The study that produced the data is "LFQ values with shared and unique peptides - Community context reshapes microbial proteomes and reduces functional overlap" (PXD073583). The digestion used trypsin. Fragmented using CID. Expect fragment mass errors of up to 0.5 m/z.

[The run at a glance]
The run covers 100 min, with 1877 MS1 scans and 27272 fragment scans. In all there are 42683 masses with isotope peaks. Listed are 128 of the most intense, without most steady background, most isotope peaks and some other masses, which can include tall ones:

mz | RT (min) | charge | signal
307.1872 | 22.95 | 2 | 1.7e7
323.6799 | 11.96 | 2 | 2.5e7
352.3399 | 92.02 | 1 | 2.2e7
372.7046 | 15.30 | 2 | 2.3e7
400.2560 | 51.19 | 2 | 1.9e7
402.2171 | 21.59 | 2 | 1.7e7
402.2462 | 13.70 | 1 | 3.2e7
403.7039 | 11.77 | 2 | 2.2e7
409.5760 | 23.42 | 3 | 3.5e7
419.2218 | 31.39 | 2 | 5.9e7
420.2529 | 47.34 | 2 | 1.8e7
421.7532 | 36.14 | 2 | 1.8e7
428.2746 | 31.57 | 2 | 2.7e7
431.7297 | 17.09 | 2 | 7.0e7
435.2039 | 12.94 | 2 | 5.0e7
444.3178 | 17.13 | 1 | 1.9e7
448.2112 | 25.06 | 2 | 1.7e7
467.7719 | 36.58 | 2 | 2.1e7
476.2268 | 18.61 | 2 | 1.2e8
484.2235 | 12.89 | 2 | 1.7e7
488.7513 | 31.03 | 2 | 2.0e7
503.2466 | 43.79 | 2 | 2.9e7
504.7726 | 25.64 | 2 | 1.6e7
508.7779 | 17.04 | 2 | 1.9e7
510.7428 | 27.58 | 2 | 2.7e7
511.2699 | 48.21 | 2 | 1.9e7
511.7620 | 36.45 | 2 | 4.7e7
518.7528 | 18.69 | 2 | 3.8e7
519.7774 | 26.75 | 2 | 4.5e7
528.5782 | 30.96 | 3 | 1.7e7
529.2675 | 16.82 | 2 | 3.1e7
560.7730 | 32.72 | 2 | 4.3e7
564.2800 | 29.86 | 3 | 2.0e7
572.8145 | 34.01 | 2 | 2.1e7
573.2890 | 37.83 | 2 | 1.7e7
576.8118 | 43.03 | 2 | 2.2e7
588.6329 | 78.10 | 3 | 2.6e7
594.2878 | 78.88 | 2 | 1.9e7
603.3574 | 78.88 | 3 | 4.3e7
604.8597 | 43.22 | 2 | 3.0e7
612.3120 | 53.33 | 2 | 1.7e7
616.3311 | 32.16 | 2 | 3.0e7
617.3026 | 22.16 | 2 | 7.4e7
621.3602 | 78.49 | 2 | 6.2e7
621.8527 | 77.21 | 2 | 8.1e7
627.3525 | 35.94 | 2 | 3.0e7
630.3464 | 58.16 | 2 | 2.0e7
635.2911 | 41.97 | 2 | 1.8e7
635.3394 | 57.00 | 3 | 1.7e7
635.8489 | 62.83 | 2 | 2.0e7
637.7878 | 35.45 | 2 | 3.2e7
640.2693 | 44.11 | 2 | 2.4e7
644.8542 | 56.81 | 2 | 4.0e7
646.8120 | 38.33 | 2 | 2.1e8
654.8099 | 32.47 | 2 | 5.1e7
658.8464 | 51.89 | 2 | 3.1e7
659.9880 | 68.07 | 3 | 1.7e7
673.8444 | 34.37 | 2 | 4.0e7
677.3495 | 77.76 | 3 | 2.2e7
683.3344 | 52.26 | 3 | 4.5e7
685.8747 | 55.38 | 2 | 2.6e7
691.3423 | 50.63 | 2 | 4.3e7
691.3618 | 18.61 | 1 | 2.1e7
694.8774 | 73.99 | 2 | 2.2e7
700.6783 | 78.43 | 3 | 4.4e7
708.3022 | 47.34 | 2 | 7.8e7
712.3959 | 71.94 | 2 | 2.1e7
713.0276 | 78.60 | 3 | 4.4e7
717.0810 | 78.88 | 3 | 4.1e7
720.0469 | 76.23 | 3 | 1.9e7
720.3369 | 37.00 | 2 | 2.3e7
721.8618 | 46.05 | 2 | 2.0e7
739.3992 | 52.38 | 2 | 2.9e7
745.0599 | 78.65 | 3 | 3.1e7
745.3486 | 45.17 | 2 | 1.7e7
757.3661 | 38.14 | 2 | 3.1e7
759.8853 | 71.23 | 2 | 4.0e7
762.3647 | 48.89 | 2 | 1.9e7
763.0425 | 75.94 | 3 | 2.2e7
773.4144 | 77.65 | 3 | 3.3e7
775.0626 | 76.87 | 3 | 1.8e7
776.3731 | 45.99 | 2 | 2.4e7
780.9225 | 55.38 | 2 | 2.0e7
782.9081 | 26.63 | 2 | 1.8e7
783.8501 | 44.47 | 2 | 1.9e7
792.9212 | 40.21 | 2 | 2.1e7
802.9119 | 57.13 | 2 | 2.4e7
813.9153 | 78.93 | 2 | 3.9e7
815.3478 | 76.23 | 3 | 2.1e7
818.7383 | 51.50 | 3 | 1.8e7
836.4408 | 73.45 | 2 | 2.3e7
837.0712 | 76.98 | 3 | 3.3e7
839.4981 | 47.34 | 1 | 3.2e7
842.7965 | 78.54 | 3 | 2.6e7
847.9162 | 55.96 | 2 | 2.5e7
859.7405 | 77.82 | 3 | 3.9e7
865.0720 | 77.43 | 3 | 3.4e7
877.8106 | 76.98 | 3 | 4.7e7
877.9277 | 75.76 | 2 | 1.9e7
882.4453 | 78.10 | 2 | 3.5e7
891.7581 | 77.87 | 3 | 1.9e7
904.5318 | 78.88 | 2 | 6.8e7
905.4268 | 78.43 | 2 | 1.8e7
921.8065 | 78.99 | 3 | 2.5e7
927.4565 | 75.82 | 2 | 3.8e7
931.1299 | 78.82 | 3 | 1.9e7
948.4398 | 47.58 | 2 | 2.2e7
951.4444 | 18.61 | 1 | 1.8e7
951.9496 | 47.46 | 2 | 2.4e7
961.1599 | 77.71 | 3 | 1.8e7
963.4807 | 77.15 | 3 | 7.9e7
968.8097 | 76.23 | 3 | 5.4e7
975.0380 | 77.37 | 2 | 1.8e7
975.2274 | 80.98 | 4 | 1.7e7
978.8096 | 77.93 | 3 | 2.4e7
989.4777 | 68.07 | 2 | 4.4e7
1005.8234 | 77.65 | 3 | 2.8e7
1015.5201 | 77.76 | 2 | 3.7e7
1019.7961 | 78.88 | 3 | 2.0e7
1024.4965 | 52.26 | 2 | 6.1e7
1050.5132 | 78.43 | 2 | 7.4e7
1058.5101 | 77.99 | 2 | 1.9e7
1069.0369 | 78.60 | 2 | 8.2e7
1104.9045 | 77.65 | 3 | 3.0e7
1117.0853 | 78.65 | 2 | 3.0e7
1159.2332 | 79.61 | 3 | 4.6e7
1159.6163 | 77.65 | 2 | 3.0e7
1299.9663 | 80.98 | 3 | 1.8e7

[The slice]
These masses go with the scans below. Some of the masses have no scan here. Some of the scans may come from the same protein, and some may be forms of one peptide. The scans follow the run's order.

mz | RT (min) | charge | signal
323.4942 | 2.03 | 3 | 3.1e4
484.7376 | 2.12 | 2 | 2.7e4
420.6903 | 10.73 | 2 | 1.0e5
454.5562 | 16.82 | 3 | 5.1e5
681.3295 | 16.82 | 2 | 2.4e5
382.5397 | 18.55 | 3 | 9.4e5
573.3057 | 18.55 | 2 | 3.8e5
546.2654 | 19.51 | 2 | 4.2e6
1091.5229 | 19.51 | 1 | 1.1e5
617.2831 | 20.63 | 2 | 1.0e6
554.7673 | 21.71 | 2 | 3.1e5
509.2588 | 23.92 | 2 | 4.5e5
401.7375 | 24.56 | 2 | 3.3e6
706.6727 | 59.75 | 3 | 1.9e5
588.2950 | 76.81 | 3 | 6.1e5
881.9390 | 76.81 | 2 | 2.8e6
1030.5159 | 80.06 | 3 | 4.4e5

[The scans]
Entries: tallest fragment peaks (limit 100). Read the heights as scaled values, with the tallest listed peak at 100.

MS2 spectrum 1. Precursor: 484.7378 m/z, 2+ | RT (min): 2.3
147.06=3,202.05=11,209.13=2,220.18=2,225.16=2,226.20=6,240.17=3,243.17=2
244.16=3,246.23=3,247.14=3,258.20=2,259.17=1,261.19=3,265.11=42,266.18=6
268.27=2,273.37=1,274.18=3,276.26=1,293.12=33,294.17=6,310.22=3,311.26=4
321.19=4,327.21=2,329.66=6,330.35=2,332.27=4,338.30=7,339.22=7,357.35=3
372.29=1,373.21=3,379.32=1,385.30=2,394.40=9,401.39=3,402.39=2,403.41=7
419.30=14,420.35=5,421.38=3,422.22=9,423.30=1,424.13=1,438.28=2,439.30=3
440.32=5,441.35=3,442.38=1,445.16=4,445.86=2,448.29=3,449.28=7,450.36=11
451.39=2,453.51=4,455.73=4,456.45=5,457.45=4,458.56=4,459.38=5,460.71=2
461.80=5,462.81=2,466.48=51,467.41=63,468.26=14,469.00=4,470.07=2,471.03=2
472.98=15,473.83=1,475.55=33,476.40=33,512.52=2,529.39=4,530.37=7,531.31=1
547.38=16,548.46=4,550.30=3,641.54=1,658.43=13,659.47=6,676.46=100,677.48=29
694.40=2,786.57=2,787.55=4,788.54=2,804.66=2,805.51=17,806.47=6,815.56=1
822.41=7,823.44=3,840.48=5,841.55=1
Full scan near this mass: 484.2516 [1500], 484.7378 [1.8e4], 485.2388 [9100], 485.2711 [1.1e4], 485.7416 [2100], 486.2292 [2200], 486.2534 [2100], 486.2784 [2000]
Possible sequences:
* YEEQSGKK (99%)
Fragment ions: y1 = 147.06, y2-NH3 = 258.20, a2 = 265.11, b2 = 293.12, y3 = 332.27, y7-H2O++ or a3 = 394.40, y4-H2O = 401.39, y4 = 419.30, y4 iso1 = 420.35, b3 = 422.22, b3 iso1 = 423.30, parent-H2O++ = 475.55, y5-H2O = 529.39, y5-NH3 = 530.37, y5-NH3 iso1 = 531.31, y5 = 547.38, y5 iso1 = 548.46, b4 = 550.30, y6-H2O = 658.43, y6 = 676.46, y6 iso1 = 677.48, b6 = 694.40, y7 = 805.51, y7 iso1 = 806.47, b7 = 822.41, b7 iso1 = 823.44

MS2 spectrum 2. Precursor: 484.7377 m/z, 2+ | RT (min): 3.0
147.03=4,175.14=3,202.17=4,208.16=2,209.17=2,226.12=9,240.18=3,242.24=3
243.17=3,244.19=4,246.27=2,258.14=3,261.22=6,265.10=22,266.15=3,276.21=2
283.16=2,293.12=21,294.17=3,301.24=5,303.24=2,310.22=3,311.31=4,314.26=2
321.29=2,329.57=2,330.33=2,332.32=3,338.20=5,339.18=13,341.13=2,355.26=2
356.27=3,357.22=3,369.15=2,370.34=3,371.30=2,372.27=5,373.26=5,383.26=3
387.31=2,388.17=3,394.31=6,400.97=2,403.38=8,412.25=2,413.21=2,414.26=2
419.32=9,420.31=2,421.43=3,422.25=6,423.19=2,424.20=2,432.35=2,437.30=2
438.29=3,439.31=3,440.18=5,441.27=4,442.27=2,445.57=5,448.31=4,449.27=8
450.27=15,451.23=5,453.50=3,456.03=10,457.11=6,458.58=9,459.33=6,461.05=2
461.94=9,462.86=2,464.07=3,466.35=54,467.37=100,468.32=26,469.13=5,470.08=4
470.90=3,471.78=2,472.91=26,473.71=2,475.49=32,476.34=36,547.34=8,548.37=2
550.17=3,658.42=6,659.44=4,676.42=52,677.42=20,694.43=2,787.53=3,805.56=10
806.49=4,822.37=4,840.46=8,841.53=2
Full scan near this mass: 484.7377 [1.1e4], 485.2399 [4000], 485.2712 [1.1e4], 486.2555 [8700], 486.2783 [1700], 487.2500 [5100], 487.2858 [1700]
The same precursor as scan 1. Recurring here: scan 1's b3, b4, b7, y3, y4, y5, y6 and y7.
Possible sequences:
* YEEQSGKK (99%)
Fragment ions: a2 = 265.10, b2 = 293.12, y3-H2O = 314.26, y3 = 332.32, y4 = 419.32, y4 iso1 = 420.31, b3 = 422.25, b3 iso1 = 423.19, parent-H2O++ = 475.49, y5 = 547.34, y5 iso1 = 548.37, b4 = 550.17, y6-H2O = 658.42, y6 = 676.42, y6 iso1 = 677.42, y7 = 805.56, y7 iso1 = 806.49, b7 = 822.37

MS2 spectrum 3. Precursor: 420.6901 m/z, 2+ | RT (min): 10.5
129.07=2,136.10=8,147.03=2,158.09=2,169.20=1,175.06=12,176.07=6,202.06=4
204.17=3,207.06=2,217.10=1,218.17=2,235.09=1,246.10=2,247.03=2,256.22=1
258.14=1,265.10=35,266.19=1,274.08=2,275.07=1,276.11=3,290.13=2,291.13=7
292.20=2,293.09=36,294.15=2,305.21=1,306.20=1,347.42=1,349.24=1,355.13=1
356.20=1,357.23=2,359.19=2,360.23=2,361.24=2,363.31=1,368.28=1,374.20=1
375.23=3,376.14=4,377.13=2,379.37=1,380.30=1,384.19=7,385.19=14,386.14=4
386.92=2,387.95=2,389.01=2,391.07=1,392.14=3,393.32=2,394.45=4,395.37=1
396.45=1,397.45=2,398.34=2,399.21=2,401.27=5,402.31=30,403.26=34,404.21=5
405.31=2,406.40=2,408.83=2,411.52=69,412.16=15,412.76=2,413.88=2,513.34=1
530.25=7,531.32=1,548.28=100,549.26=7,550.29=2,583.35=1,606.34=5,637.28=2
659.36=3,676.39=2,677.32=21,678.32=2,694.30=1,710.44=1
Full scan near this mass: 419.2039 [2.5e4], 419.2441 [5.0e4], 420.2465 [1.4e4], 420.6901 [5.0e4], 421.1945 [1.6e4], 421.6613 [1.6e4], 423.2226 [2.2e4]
Relative to scan 2, the neutral mass is about 128.10 Da lighter. The peaks in common include that scan's b2. Moved by the same mass: scan 2's y3 to 204.17 (y2 here), y4 to 291.13 (y3 here), y6 to 548.28 (y5 here), y7 to 677.32 (y6 here).
Possible sequences:
* YEEQSGK (70%)
Fragment ions: y1 = 147.03, y2 = 204.17, a2 = 265.10, y3 = 291.13, b2 = 293.09, y4-H2O = 401.27, parent-H2O++ = 411.52, y5-H2O = 530.25, y5-H2O iso1 = 531.32, y5 = 548.28, y5 iso1 = 549.26, y6-H2O = 659.36, y6 = 677.32, y6 iso1 = 678.32

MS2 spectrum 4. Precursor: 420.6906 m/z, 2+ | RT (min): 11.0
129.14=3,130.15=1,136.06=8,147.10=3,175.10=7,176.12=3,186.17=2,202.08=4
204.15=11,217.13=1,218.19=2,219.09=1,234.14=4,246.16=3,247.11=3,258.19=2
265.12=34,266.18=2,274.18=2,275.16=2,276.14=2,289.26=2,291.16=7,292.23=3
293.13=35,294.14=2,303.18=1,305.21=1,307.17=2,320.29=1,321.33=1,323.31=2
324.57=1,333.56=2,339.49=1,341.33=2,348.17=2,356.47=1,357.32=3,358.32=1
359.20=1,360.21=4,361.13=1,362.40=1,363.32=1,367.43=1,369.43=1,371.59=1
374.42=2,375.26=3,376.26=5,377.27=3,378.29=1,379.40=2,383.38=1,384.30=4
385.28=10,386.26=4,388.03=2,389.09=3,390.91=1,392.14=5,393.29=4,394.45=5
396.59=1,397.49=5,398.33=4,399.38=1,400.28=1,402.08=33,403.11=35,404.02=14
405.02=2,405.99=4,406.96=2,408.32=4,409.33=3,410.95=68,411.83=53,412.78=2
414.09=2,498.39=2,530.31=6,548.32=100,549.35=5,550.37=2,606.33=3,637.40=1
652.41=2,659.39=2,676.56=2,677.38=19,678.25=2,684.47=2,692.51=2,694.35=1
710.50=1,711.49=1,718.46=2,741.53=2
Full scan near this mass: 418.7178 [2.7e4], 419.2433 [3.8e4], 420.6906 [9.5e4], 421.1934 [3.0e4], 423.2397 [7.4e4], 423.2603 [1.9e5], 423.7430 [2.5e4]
Relative to scan 2, this peptide measures about 128.09 Da lighter. The peaks in common include scan 2's b2. Shifted by that mass: scan 2's y3 to 204.15 (y2 here), y4 to 291.16 (y3 here), y6 to 548.32 (y5 here), y7 to 677.38 (y6 here).
Possible sequences:
* YEEQSGK (55%)
Fragment ions: y1-H2O = 129.14, y1 = 147.10, y2-H2O = 186.17, y2 = 204.15, a2 = 265.12, y3-NH3 = 274.18, y3 = 291.16, b2 = 293.13, y5-H2O = 530.31, y5 = 548.32, y5 iso1 = 549.35, y6-H2O = 659.39, y6 = 677.38, y6 iso1 = 678.25

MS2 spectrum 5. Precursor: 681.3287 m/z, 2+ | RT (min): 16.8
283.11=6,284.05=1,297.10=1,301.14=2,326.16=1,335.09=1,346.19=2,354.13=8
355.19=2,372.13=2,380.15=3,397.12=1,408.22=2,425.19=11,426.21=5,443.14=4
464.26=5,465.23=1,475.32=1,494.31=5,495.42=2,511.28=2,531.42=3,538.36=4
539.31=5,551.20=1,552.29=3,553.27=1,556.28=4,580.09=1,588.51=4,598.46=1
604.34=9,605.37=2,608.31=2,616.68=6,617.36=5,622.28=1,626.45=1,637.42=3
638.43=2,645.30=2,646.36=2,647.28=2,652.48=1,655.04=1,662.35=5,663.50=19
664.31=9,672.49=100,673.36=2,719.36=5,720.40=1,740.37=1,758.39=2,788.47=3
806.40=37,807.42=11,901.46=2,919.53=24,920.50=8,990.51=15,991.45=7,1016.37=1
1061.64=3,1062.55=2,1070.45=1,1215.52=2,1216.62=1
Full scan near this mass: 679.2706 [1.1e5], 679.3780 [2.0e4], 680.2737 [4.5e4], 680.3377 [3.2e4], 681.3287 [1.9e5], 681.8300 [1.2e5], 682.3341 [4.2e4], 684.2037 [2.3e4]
Possible sequences:
* EGNAAISDEEAKK (99%)
Fragment ions: b3-H2O = 283.11, b4-H2O = 354.13, b5-H2O = 425.19, b5 = 443.14, y10++ = 531.42, b6-H2O = 538.36, b6-NH3 = 539.31, b6 = 556.28, y11++ = 588.51, y5 = 604.34, y5 iso1 = 605.37, parent-H2O++ = 672.49, y6 = 719.36, y6 iso1 = 720.40, y7-H2O = 788.47, y7 = 806.40, y7 iso1 = 807.42, y8 = 919.53, y8 iso1 = 920.50, y9 = 990.51, y9 iso1 = 991.45, y10 = 1061.64, y10 iso1 = 1062.55

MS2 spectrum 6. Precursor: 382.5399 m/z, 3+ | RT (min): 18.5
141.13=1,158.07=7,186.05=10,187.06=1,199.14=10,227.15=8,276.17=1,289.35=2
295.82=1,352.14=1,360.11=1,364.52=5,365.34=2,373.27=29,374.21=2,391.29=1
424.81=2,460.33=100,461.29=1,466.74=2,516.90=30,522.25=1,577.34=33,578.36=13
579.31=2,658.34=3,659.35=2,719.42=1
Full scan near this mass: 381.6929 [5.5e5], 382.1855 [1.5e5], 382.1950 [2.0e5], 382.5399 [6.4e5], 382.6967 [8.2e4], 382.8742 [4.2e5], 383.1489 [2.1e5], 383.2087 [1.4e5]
Possible sequences:
* ILAEEDEAKK (99%)
Fragment ions: a2 = 199.14, b2 = 227.15, y8++ = 460.33, y9++ = 516.90

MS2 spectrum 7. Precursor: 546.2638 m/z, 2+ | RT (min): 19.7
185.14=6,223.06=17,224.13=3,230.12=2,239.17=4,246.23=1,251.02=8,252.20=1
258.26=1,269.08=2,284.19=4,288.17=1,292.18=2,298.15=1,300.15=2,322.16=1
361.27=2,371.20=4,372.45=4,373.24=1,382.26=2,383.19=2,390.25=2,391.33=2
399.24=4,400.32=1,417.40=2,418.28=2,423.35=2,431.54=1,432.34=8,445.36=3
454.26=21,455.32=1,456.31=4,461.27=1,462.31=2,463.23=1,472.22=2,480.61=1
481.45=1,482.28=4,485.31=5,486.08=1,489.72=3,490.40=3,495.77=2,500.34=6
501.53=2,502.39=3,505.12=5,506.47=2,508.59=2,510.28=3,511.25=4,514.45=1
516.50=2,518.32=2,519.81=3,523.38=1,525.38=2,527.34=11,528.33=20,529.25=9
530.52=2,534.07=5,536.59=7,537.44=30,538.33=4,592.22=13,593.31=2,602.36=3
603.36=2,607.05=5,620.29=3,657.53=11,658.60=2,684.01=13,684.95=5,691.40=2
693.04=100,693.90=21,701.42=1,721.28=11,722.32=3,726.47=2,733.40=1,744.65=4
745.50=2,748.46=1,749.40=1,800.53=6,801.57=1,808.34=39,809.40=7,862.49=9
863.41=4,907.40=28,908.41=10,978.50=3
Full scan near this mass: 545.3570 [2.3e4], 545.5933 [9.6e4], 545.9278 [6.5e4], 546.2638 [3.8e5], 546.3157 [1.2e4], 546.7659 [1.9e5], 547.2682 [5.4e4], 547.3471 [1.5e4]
Possible sequences:
* LAVSESDNEK (98%)
Fragment ions: b2 = 185.14, b3 = 284.19, b4 = 371.20, y8++ = 454.26, b5-H2O = 482.28, y9++ = 489.72, b5 = 500.34, b5 iso1 = 501.53, y4 = 505.12, parent-H2O++ = 537.44, y5 = 592.22, y5 iso1 = 593.31, y6 = 721.28, y6 iso1 = 722.32, y7 = 808.34, y7 iso1 = 809.40, y8 = 907.40, y8 iso1 = 908.41, y9 = 978.50

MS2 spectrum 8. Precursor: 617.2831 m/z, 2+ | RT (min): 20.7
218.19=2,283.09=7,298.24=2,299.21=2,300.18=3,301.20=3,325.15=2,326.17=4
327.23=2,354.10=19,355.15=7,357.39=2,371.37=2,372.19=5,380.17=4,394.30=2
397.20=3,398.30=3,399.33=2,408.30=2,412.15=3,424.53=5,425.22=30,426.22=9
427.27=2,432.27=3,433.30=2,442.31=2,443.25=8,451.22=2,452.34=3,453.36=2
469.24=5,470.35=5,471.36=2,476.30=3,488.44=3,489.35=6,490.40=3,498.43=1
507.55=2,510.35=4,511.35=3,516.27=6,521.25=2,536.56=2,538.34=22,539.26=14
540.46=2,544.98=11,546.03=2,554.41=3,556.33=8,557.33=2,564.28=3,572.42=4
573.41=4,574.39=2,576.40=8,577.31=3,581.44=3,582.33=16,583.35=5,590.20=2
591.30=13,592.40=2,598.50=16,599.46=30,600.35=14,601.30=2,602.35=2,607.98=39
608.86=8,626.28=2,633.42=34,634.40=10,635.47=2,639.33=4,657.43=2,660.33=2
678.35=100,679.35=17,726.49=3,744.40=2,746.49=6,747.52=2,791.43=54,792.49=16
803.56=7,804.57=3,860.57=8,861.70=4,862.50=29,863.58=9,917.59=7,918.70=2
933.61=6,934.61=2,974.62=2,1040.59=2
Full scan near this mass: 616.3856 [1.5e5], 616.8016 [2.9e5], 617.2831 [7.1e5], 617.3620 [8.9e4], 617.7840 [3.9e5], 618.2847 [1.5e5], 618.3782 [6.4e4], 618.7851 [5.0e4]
Against scan 5, this peptide measures about 128.09 Da lighter. The peaks in common include that scan's b5 and b6. Shifted by that mass: scan 5's y5 to 476.30 (y4 here), y6 to 591.30 (y5 here), y7 to 678.35 (y6 here), y8 to 791.43 (y7 here), y9 to 862.50 (y8 here).
Possible sequences:
* EGNAAISDEEAK (99%)
Fragment ions: y2 = 218.19, b3-H2O = 283.09, b3 = 301.20, b4-H2O = 354.10, b4 = 372.19, b5-H2O = 425.22, b5 = 443.25, y4 = 476.30, b6-H2O = 538.34, b6 = 556.33, b6 iso1 = 557.33, y5 = 591.30, y5 iso1 = 592.40, parent-H2O++ = 607.98, y6-H2O = 660.33, y6 = 678.35, y6 iso1 = 679.35, y7 = 791.43, y7 iso1 = 792.49, y8 = 862.50, y8 iso1 = 863.58

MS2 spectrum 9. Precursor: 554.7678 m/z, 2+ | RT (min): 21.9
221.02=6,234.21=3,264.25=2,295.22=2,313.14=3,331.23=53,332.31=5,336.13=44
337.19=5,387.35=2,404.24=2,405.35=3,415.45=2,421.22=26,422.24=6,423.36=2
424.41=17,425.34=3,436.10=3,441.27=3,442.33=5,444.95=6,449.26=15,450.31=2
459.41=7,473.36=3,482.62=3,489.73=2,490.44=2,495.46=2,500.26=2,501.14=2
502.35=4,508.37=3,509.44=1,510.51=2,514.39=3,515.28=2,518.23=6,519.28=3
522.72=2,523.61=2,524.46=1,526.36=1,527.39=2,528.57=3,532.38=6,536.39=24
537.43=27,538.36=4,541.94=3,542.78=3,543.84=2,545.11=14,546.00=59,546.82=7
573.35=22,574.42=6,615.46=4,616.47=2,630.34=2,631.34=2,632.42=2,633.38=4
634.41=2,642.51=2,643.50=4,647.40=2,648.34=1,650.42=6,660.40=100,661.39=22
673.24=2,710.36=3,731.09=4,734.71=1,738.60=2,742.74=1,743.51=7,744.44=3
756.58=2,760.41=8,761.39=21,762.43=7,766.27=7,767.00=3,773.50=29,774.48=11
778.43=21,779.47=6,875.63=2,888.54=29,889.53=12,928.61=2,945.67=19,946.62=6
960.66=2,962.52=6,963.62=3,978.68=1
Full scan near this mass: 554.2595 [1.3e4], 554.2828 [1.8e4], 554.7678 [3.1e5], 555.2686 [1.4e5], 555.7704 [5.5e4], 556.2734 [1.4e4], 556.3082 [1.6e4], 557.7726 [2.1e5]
Possible sequences:
* YGDLSNQPSK (99%)
Fragment ions: y2 = 234.21, y3 = 331.23, b3 = 336.13, a4 = 421.22, y4-H2O = 441.27, y4-NH3 = 442.33, b4 = 449.26, b4 iso1 = 450.31, y4 = 459.41, b5-H2O = 518.23, b5 = 536.39, parent-H2O++ = 546.00, y5 = 573.35, y5 iso1 = 574.42, b6-NH3 = 633.38, b6-NH3 iso1 = 634.41, b6 = 650.42, y6 = 660.40, y6 iso1 = 661.39, b7-H2O = 760.41, b7-NH3 = 761.39, b7-NH3 iso1 = 762.43, y7 = 773.50, y7 iso1 = 774.48, b7 = 778.43, b7 iso1 = 779.47, y8 = 888.54, y8 iso1 = 889.53, y9 = 945.67, y9 iso1 = 946.62, b9 = 962.52, b9 iso1 = 963.62

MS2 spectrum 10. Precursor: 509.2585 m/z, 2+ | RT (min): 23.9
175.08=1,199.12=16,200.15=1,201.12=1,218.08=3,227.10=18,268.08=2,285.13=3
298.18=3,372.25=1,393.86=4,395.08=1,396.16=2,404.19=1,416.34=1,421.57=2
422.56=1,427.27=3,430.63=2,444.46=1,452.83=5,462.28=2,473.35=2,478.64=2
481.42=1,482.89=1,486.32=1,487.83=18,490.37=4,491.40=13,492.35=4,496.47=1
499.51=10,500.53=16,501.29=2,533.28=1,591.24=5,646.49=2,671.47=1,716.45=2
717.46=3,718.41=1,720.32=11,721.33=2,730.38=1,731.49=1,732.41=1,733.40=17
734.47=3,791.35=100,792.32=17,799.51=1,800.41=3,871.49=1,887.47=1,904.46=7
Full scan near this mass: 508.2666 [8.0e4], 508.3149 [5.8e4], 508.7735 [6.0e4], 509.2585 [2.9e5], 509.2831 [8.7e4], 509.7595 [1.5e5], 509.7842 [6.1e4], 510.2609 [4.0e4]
Possible sequences:
* ILAEEDEAK (99%)
Fragment ions: a2 = 199.12, y2 = 218.08, b2 = 227.10, b3 = 298.18, b4 = 427.27, y8++ = 452.83, parent-H2O++ = 500.53, y5 = 591.24, y6 = 720.32, y6 iso1 = 721.33, y7 = 791.35, y7 iso1 = 792.32, b7 = 800.41, y8 = 904.46

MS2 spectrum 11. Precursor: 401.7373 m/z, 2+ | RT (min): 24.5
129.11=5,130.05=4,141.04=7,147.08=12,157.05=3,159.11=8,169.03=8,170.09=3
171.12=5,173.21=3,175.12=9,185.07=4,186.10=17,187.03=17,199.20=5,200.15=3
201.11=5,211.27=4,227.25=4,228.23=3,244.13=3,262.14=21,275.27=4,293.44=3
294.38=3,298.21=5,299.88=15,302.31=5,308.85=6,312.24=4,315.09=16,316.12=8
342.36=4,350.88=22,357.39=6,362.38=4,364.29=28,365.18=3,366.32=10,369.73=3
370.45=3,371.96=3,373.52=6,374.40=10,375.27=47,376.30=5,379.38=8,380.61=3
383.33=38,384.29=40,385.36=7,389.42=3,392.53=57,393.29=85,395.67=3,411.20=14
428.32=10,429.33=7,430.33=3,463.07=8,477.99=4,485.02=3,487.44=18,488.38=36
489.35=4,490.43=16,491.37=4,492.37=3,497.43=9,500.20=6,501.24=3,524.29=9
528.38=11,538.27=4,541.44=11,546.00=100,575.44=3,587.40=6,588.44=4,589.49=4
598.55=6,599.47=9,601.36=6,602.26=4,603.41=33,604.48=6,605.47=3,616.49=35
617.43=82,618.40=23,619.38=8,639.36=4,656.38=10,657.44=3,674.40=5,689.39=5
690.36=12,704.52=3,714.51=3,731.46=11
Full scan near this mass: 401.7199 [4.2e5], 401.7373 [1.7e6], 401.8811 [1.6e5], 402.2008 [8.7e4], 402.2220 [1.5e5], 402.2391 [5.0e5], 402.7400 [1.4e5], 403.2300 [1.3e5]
Possible sequences:
* SVQLLDK (75%)
Fragment ions: y1 = 147.08, a2 = 159.11, b2-H2O = 169.03, b2 = 187.03, y2 = 262.14, b3-NH3 = 298.21, b3 = 315.09, y3 = 375.27, y3 iso1 = 376.30, parent-H2O++ = 392.53, b4-NH3 = 411.20, b4 = 428.32, y4 = 488.38, y4 iso1 = 489.35, b5-NH3 = 524.29, b5 = 541.44, y5 = 616.49, b6-NH3 = 639.36, b6 = 656.38, b6 iso1 = 657.44

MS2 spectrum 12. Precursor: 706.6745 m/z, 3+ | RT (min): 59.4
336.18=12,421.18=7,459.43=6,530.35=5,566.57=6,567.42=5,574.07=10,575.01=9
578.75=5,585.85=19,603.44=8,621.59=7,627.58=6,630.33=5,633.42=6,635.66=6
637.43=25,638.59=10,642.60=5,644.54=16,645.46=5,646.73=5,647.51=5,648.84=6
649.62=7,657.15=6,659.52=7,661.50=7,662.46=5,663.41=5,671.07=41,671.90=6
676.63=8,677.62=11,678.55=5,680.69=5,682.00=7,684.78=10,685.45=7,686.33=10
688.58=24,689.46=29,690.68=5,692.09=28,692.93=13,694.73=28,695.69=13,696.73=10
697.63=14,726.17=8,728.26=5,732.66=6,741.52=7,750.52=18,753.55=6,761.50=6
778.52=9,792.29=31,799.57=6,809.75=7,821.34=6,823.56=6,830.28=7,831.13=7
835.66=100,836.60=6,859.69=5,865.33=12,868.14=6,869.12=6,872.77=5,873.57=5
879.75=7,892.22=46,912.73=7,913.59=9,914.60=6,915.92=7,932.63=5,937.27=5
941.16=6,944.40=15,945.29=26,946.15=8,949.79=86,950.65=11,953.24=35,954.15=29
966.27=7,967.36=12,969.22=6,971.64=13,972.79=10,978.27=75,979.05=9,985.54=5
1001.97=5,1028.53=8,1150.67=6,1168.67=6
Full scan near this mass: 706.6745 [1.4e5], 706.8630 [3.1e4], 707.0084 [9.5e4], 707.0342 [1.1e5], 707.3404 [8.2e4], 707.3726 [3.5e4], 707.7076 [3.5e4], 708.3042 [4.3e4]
Possible sequences:
* YGDLSNQPSKDYIFDIDK (99%)
Fragment ions: b3 = 336.18, b11++ = 603.44, y5 = 637.43, y5 iso1 = 638.59, y11++ = 671.07, b12++ = 684.78, y12-H2O++ = 726.17, y6 = 750.52, b7 = 778.52, y13++ = 792.29, y14++ = 835.66, y15++ = 892.22, y7 = 913.59, y7 iso1 = 914.60, y16++ = 949.79, y17++ = 978.27, y8 = 1028.53

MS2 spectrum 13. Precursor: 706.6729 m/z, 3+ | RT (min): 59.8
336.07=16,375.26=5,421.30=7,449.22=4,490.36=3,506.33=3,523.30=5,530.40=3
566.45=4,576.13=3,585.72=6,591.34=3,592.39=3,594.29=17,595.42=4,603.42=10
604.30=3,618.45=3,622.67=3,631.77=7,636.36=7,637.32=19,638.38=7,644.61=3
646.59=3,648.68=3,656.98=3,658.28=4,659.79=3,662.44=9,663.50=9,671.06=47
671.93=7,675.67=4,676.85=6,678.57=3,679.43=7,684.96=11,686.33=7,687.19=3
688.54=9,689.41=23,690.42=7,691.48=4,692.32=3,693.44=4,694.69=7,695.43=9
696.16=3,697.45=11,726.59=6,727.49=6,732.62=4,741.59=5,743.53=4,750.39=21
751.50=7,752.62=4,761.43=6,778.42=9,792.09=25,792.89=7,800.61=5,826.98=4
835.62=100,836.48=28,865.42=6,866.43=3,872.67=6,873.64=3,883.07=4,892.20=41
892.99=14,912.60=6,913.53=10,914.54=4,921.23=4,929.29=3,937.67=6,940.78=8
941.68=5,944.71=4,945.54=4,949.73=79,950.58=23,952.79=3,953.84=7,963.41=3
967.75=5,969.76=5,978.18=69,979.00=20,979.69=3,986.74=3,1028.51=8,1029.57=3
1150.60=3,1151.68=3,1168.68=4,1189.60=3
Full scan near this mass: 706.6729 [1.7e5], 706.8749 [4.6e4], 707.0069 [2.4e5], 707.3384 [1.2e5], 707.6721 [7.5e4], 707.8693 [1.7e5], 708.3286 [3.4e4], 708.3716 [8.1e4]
Same precursor as scan 12 and at about the same time. Recurring here: that scan's y7, y8, y11++, y13++, y14++, y15++, y16++ and y17++.
Possible sequences:
* YGDLSNQPSKDYIFDIDK (99%)
Fragment ions: b3 = 336.07, y3 = 375.26, b4 = 449.22, b11-H2O++ = 594.29, b11++ = 603.42, y5 = 637.32, y5 iso1 = 638.38, y11++ = 671.06, b12++ = 684.96, y6 = 750.39, y6 iso1 = 751.50, b7 = 778.42, y13++ = 792.09, y14++ = 835.62, y15++ = 892.20, y7 = 913.53, y7 iso1 = 914.54, y16++ = 949.73, y17++ = 978.18, y8 = 1028.51, y8 iso1 = 1029.57

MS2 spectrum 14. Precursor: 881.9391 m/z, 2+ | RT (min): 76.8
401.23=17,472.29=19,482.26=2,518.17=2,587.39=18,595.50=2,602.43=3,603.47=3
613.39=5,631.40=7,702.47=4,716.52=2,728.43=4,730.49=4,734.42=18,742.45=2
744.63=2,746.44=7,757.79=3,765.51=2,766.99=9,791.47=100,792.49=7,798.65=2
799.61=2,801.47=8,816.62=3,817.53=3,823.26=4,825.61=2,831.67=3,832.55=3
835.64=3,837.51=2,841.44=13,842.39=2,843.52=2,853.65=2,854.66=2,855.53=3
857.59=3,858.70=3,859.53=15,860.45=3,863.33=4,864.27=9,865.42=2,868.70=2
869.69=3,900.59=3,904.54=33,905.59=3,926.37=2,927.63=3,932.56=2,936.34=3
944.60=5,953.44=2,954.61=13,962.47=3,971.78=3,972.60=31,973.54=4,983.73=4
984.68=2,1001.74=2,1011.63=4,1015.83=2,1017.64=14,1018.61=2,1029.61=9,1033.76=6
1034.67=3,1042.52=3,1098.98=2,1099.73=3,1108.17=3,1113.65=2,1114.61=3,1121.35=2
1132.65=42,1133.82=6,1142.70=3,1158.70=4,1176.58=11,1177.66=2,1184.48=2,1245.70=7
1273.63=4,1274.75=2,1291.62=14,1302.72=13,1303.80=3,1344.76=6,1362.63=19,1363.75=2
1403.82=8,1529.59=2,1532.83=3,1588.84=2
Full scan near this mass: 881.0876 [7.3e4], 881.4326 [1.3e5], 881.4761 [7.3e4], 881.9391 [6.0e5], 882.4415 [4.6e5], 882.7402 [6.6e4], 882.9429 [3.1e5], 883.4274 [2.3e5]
Possible sequences:
* VMETGIDLLGFDAPER (99%)
Fragment ions: y3 = 401.23, y4 = 472.29, y5 = 587.39, a6 = 603.47, b6-H2O = 613.39, b6 = 631.40, y13++ = 702.47, b7-H2O = 728.43, y6 = 734.42, b7 = 746.44, y14++ = 766.99, y7 = 791.47, y7 iso1 = 792.49, b8-H2O = 841.44, b8-H2O iso1 = 842.39, b8 = 859.53, b8 iso1 = 860.45, y8 = 904.54, y8 iso1 = 905.59, a9 = 944.60, b9-H2O = 954.61, b9 = 972.60, b9 iso1 = 973.54, b10-H2O = 1011.63, y9 = 1017.64, y9 iso1 = 1018.61, b10 = 1029.61, y10-H2O = 1114.61, y10 = 1132.65, y10 iso1 = 1133.82, b11-H2O = 1158.70, b11 = 1176.58, b11 iso1 = 1177.66, y11 = 1245.70, b12-H2O = 1273.63, b12-H2O iso1 = 1274.75, b12 = 1291.62, y12 = 1302.72, y12 iso1 = 1303.80, b13-H2O = 1344.76, b13 = 1362.63, b13 iso1 = 1363.75, y13 = 1403.82, y14 = 1532.83, b15 = 1588.84

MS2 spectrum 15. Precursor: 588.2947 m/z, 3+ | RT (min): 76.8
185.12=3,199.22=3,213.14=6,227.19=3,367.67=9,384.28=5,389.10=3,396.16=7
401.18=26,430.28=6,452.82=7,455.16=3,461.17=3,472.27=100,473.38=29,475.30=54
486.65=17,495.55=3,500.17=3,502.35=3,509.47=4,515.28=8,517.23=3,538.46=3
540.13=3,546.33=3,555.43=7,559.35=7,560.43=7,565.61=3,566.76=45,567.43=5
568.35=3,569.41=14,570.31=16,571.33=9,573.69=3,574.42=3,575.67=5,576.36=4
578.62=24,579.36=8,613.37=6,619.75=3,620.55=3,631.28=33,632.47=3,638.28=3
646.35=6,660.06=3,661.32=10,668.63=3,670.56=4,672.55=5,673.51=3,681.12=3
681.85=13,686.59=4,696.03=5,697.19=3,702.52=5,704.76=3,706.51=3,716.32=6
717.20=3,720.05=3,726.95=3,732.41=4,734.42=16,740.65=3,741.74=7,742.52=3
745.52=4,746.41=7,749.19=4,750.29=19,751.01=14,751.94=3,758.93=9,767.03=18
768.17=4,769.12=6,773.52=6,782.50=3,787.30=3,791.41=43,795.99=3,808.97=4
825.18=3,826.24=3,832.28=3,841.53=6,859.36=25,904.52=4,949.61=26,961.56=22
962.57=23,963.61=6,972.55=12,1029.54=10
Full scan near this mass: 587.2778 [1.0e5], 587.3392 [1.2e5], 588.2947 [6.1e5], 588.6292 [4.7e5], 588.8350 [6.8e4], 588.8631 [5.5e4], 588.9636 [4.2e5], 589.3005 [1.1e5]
The same neutral mass as scan 14, at another charge and at about the same time. Shared peaks include scan 14's b9, b10, y3, y4, y6, y7, y8 and y14++.
Possible sequences:
* VMETGIDLLGFDAPER (99%)
Fragment ions: b2-H2O = 213.14, y6++ = 367.67, y3 = 401.18, b4 = 461.17, y4 = 472.27, y4 iso1 = 473.38, b9++ = 486.65, b10++ = 515.28, y10++ = 566.76, y5-NH3 = 570.31, b6 = 631.28, b6 iso1 = 632.47, b13++ = 681.85, y6-H2O = 716.32, y6-H2O iso1 = 717.20, y6 = 734.42, b7 = 746.41, y14++ = 767.03, y7 = 791.41, b8 = 859.36, y8 = 904.52, b9 = 972.55, b10 = 1029.54

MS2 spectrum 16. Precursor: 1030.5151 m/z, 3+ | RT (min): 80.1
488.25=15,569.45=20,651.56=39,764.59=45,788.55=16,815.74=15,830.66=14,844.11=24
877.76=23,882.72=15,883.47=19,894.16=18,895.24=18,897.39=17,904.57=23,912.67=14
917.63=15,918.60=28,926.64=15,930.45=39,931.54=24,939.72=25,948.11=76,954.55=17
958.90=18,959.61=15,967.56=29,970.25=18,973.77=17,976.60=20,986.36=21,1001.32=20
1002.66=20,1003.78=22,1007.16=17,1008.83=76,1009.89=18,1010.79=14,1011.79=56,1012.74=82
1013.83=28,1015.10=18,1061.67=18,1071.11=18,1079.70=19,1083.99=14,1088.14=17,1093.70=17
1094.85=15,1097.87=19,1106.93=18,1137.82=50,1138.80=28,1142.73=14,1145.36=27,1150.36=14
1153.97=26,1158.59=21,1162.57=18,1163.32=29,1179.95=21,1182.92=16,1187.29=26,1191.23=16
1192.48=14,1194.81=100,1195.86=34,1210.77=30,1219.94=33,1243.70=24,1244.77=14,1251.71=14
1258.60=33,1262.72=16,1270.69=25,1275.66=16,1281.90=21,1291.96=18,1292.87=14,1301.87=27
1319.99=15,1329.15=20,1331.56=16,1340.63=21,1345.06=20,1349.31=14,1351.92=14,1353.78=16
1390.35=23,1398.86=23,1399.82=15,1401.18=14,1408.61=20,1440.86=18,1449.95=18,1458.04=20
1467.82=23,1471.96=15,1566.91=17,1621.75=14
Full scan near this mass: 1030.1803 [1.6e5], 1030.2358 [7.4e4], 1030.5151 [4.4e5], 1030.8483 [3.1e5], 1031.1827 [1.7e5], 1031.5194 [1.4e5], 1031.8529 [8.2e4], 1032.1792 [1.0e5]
Possible sequences:
* DYIFDIDKFTSFEGDTGPYLLYTIVR at M+1 (99%)
Fragment ions: y4 = 488.25, y5 = 651.56, y6 = 764.59, y7 = 877.76, b16++ = 948.11, b17++ = 976.60, b19++ = 1106.93, y9 = 1137.82, y9 iso1 = 1138.80, b20++ = 1163.32, y10 = 1194.81, y10 iso1 = 1195.86, b21++ = 1219.94, b10 = 1258.60, y22++ = 1275.66, y23++ = 1349.31, b23++ = 1351.92, b24++ = 1408.61, b25++ = 1458.04, y13 = 1467.82, b13 = 1621.75

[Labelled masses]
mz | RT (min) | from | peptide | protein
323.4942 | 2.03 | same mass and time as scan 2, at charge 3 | YEEQSGKK | argS
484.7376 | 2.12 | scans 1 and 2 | YEEQSGKK | argS
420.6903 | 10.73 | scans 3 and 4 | YEEQSGK (uncertain) | argS, if the peptide is right
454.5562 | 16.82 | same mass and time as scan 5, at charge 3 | EGNAAISDEEAKK | argS
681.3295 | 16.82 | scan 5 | EGNAAISDEEAKK | argS
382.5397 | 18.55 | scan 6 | ILAEEDEAKK | argS
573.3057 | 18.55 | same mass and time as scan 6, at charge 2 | ILAEEDEAKK | argS
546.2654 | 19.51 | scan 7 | LAVSESDNEK | argS
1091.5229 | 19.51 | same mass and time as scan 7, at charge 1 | LAVSESDNEK | argS
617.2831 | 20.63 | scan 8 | EGNAAISDEEAK | argS
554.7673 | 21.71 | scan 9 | YGDLSNQPSK | argS
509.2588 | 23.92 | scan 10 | ILAEEDEAK | argS
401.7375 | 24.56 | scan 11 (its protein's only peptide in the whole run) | SVQLLDK (uncertain) | codY, if the peptide is right (rests on one peptide)
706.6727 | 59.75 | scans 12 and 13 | YGDLSNQPSKDYIFDIDK | argS
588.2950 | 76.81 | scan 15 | VMETGIDLLGFDAPER | argS
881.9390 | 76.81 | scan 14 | VMETGIDLLGFDAPER | argS
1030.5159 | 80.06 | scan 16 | DYIFDIDKFTSFEGDTGPYLLYTIVR at M+1 | argS

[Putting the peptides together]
- Scans 1, 2, 5, 6, 7, 8, 9, 10, 12, 13, 14, 15 and 16: 10 peptides of Arginine--tRNA ligase (argS, A0A1M5ZLJ9, Butyrivibrio fibrisolvens). These scans cover residues 418-430, 442-477, 485-492, 498-507, 552-561 and 574-589 of its 590 residues. Scans 3 and 4 may belong here too.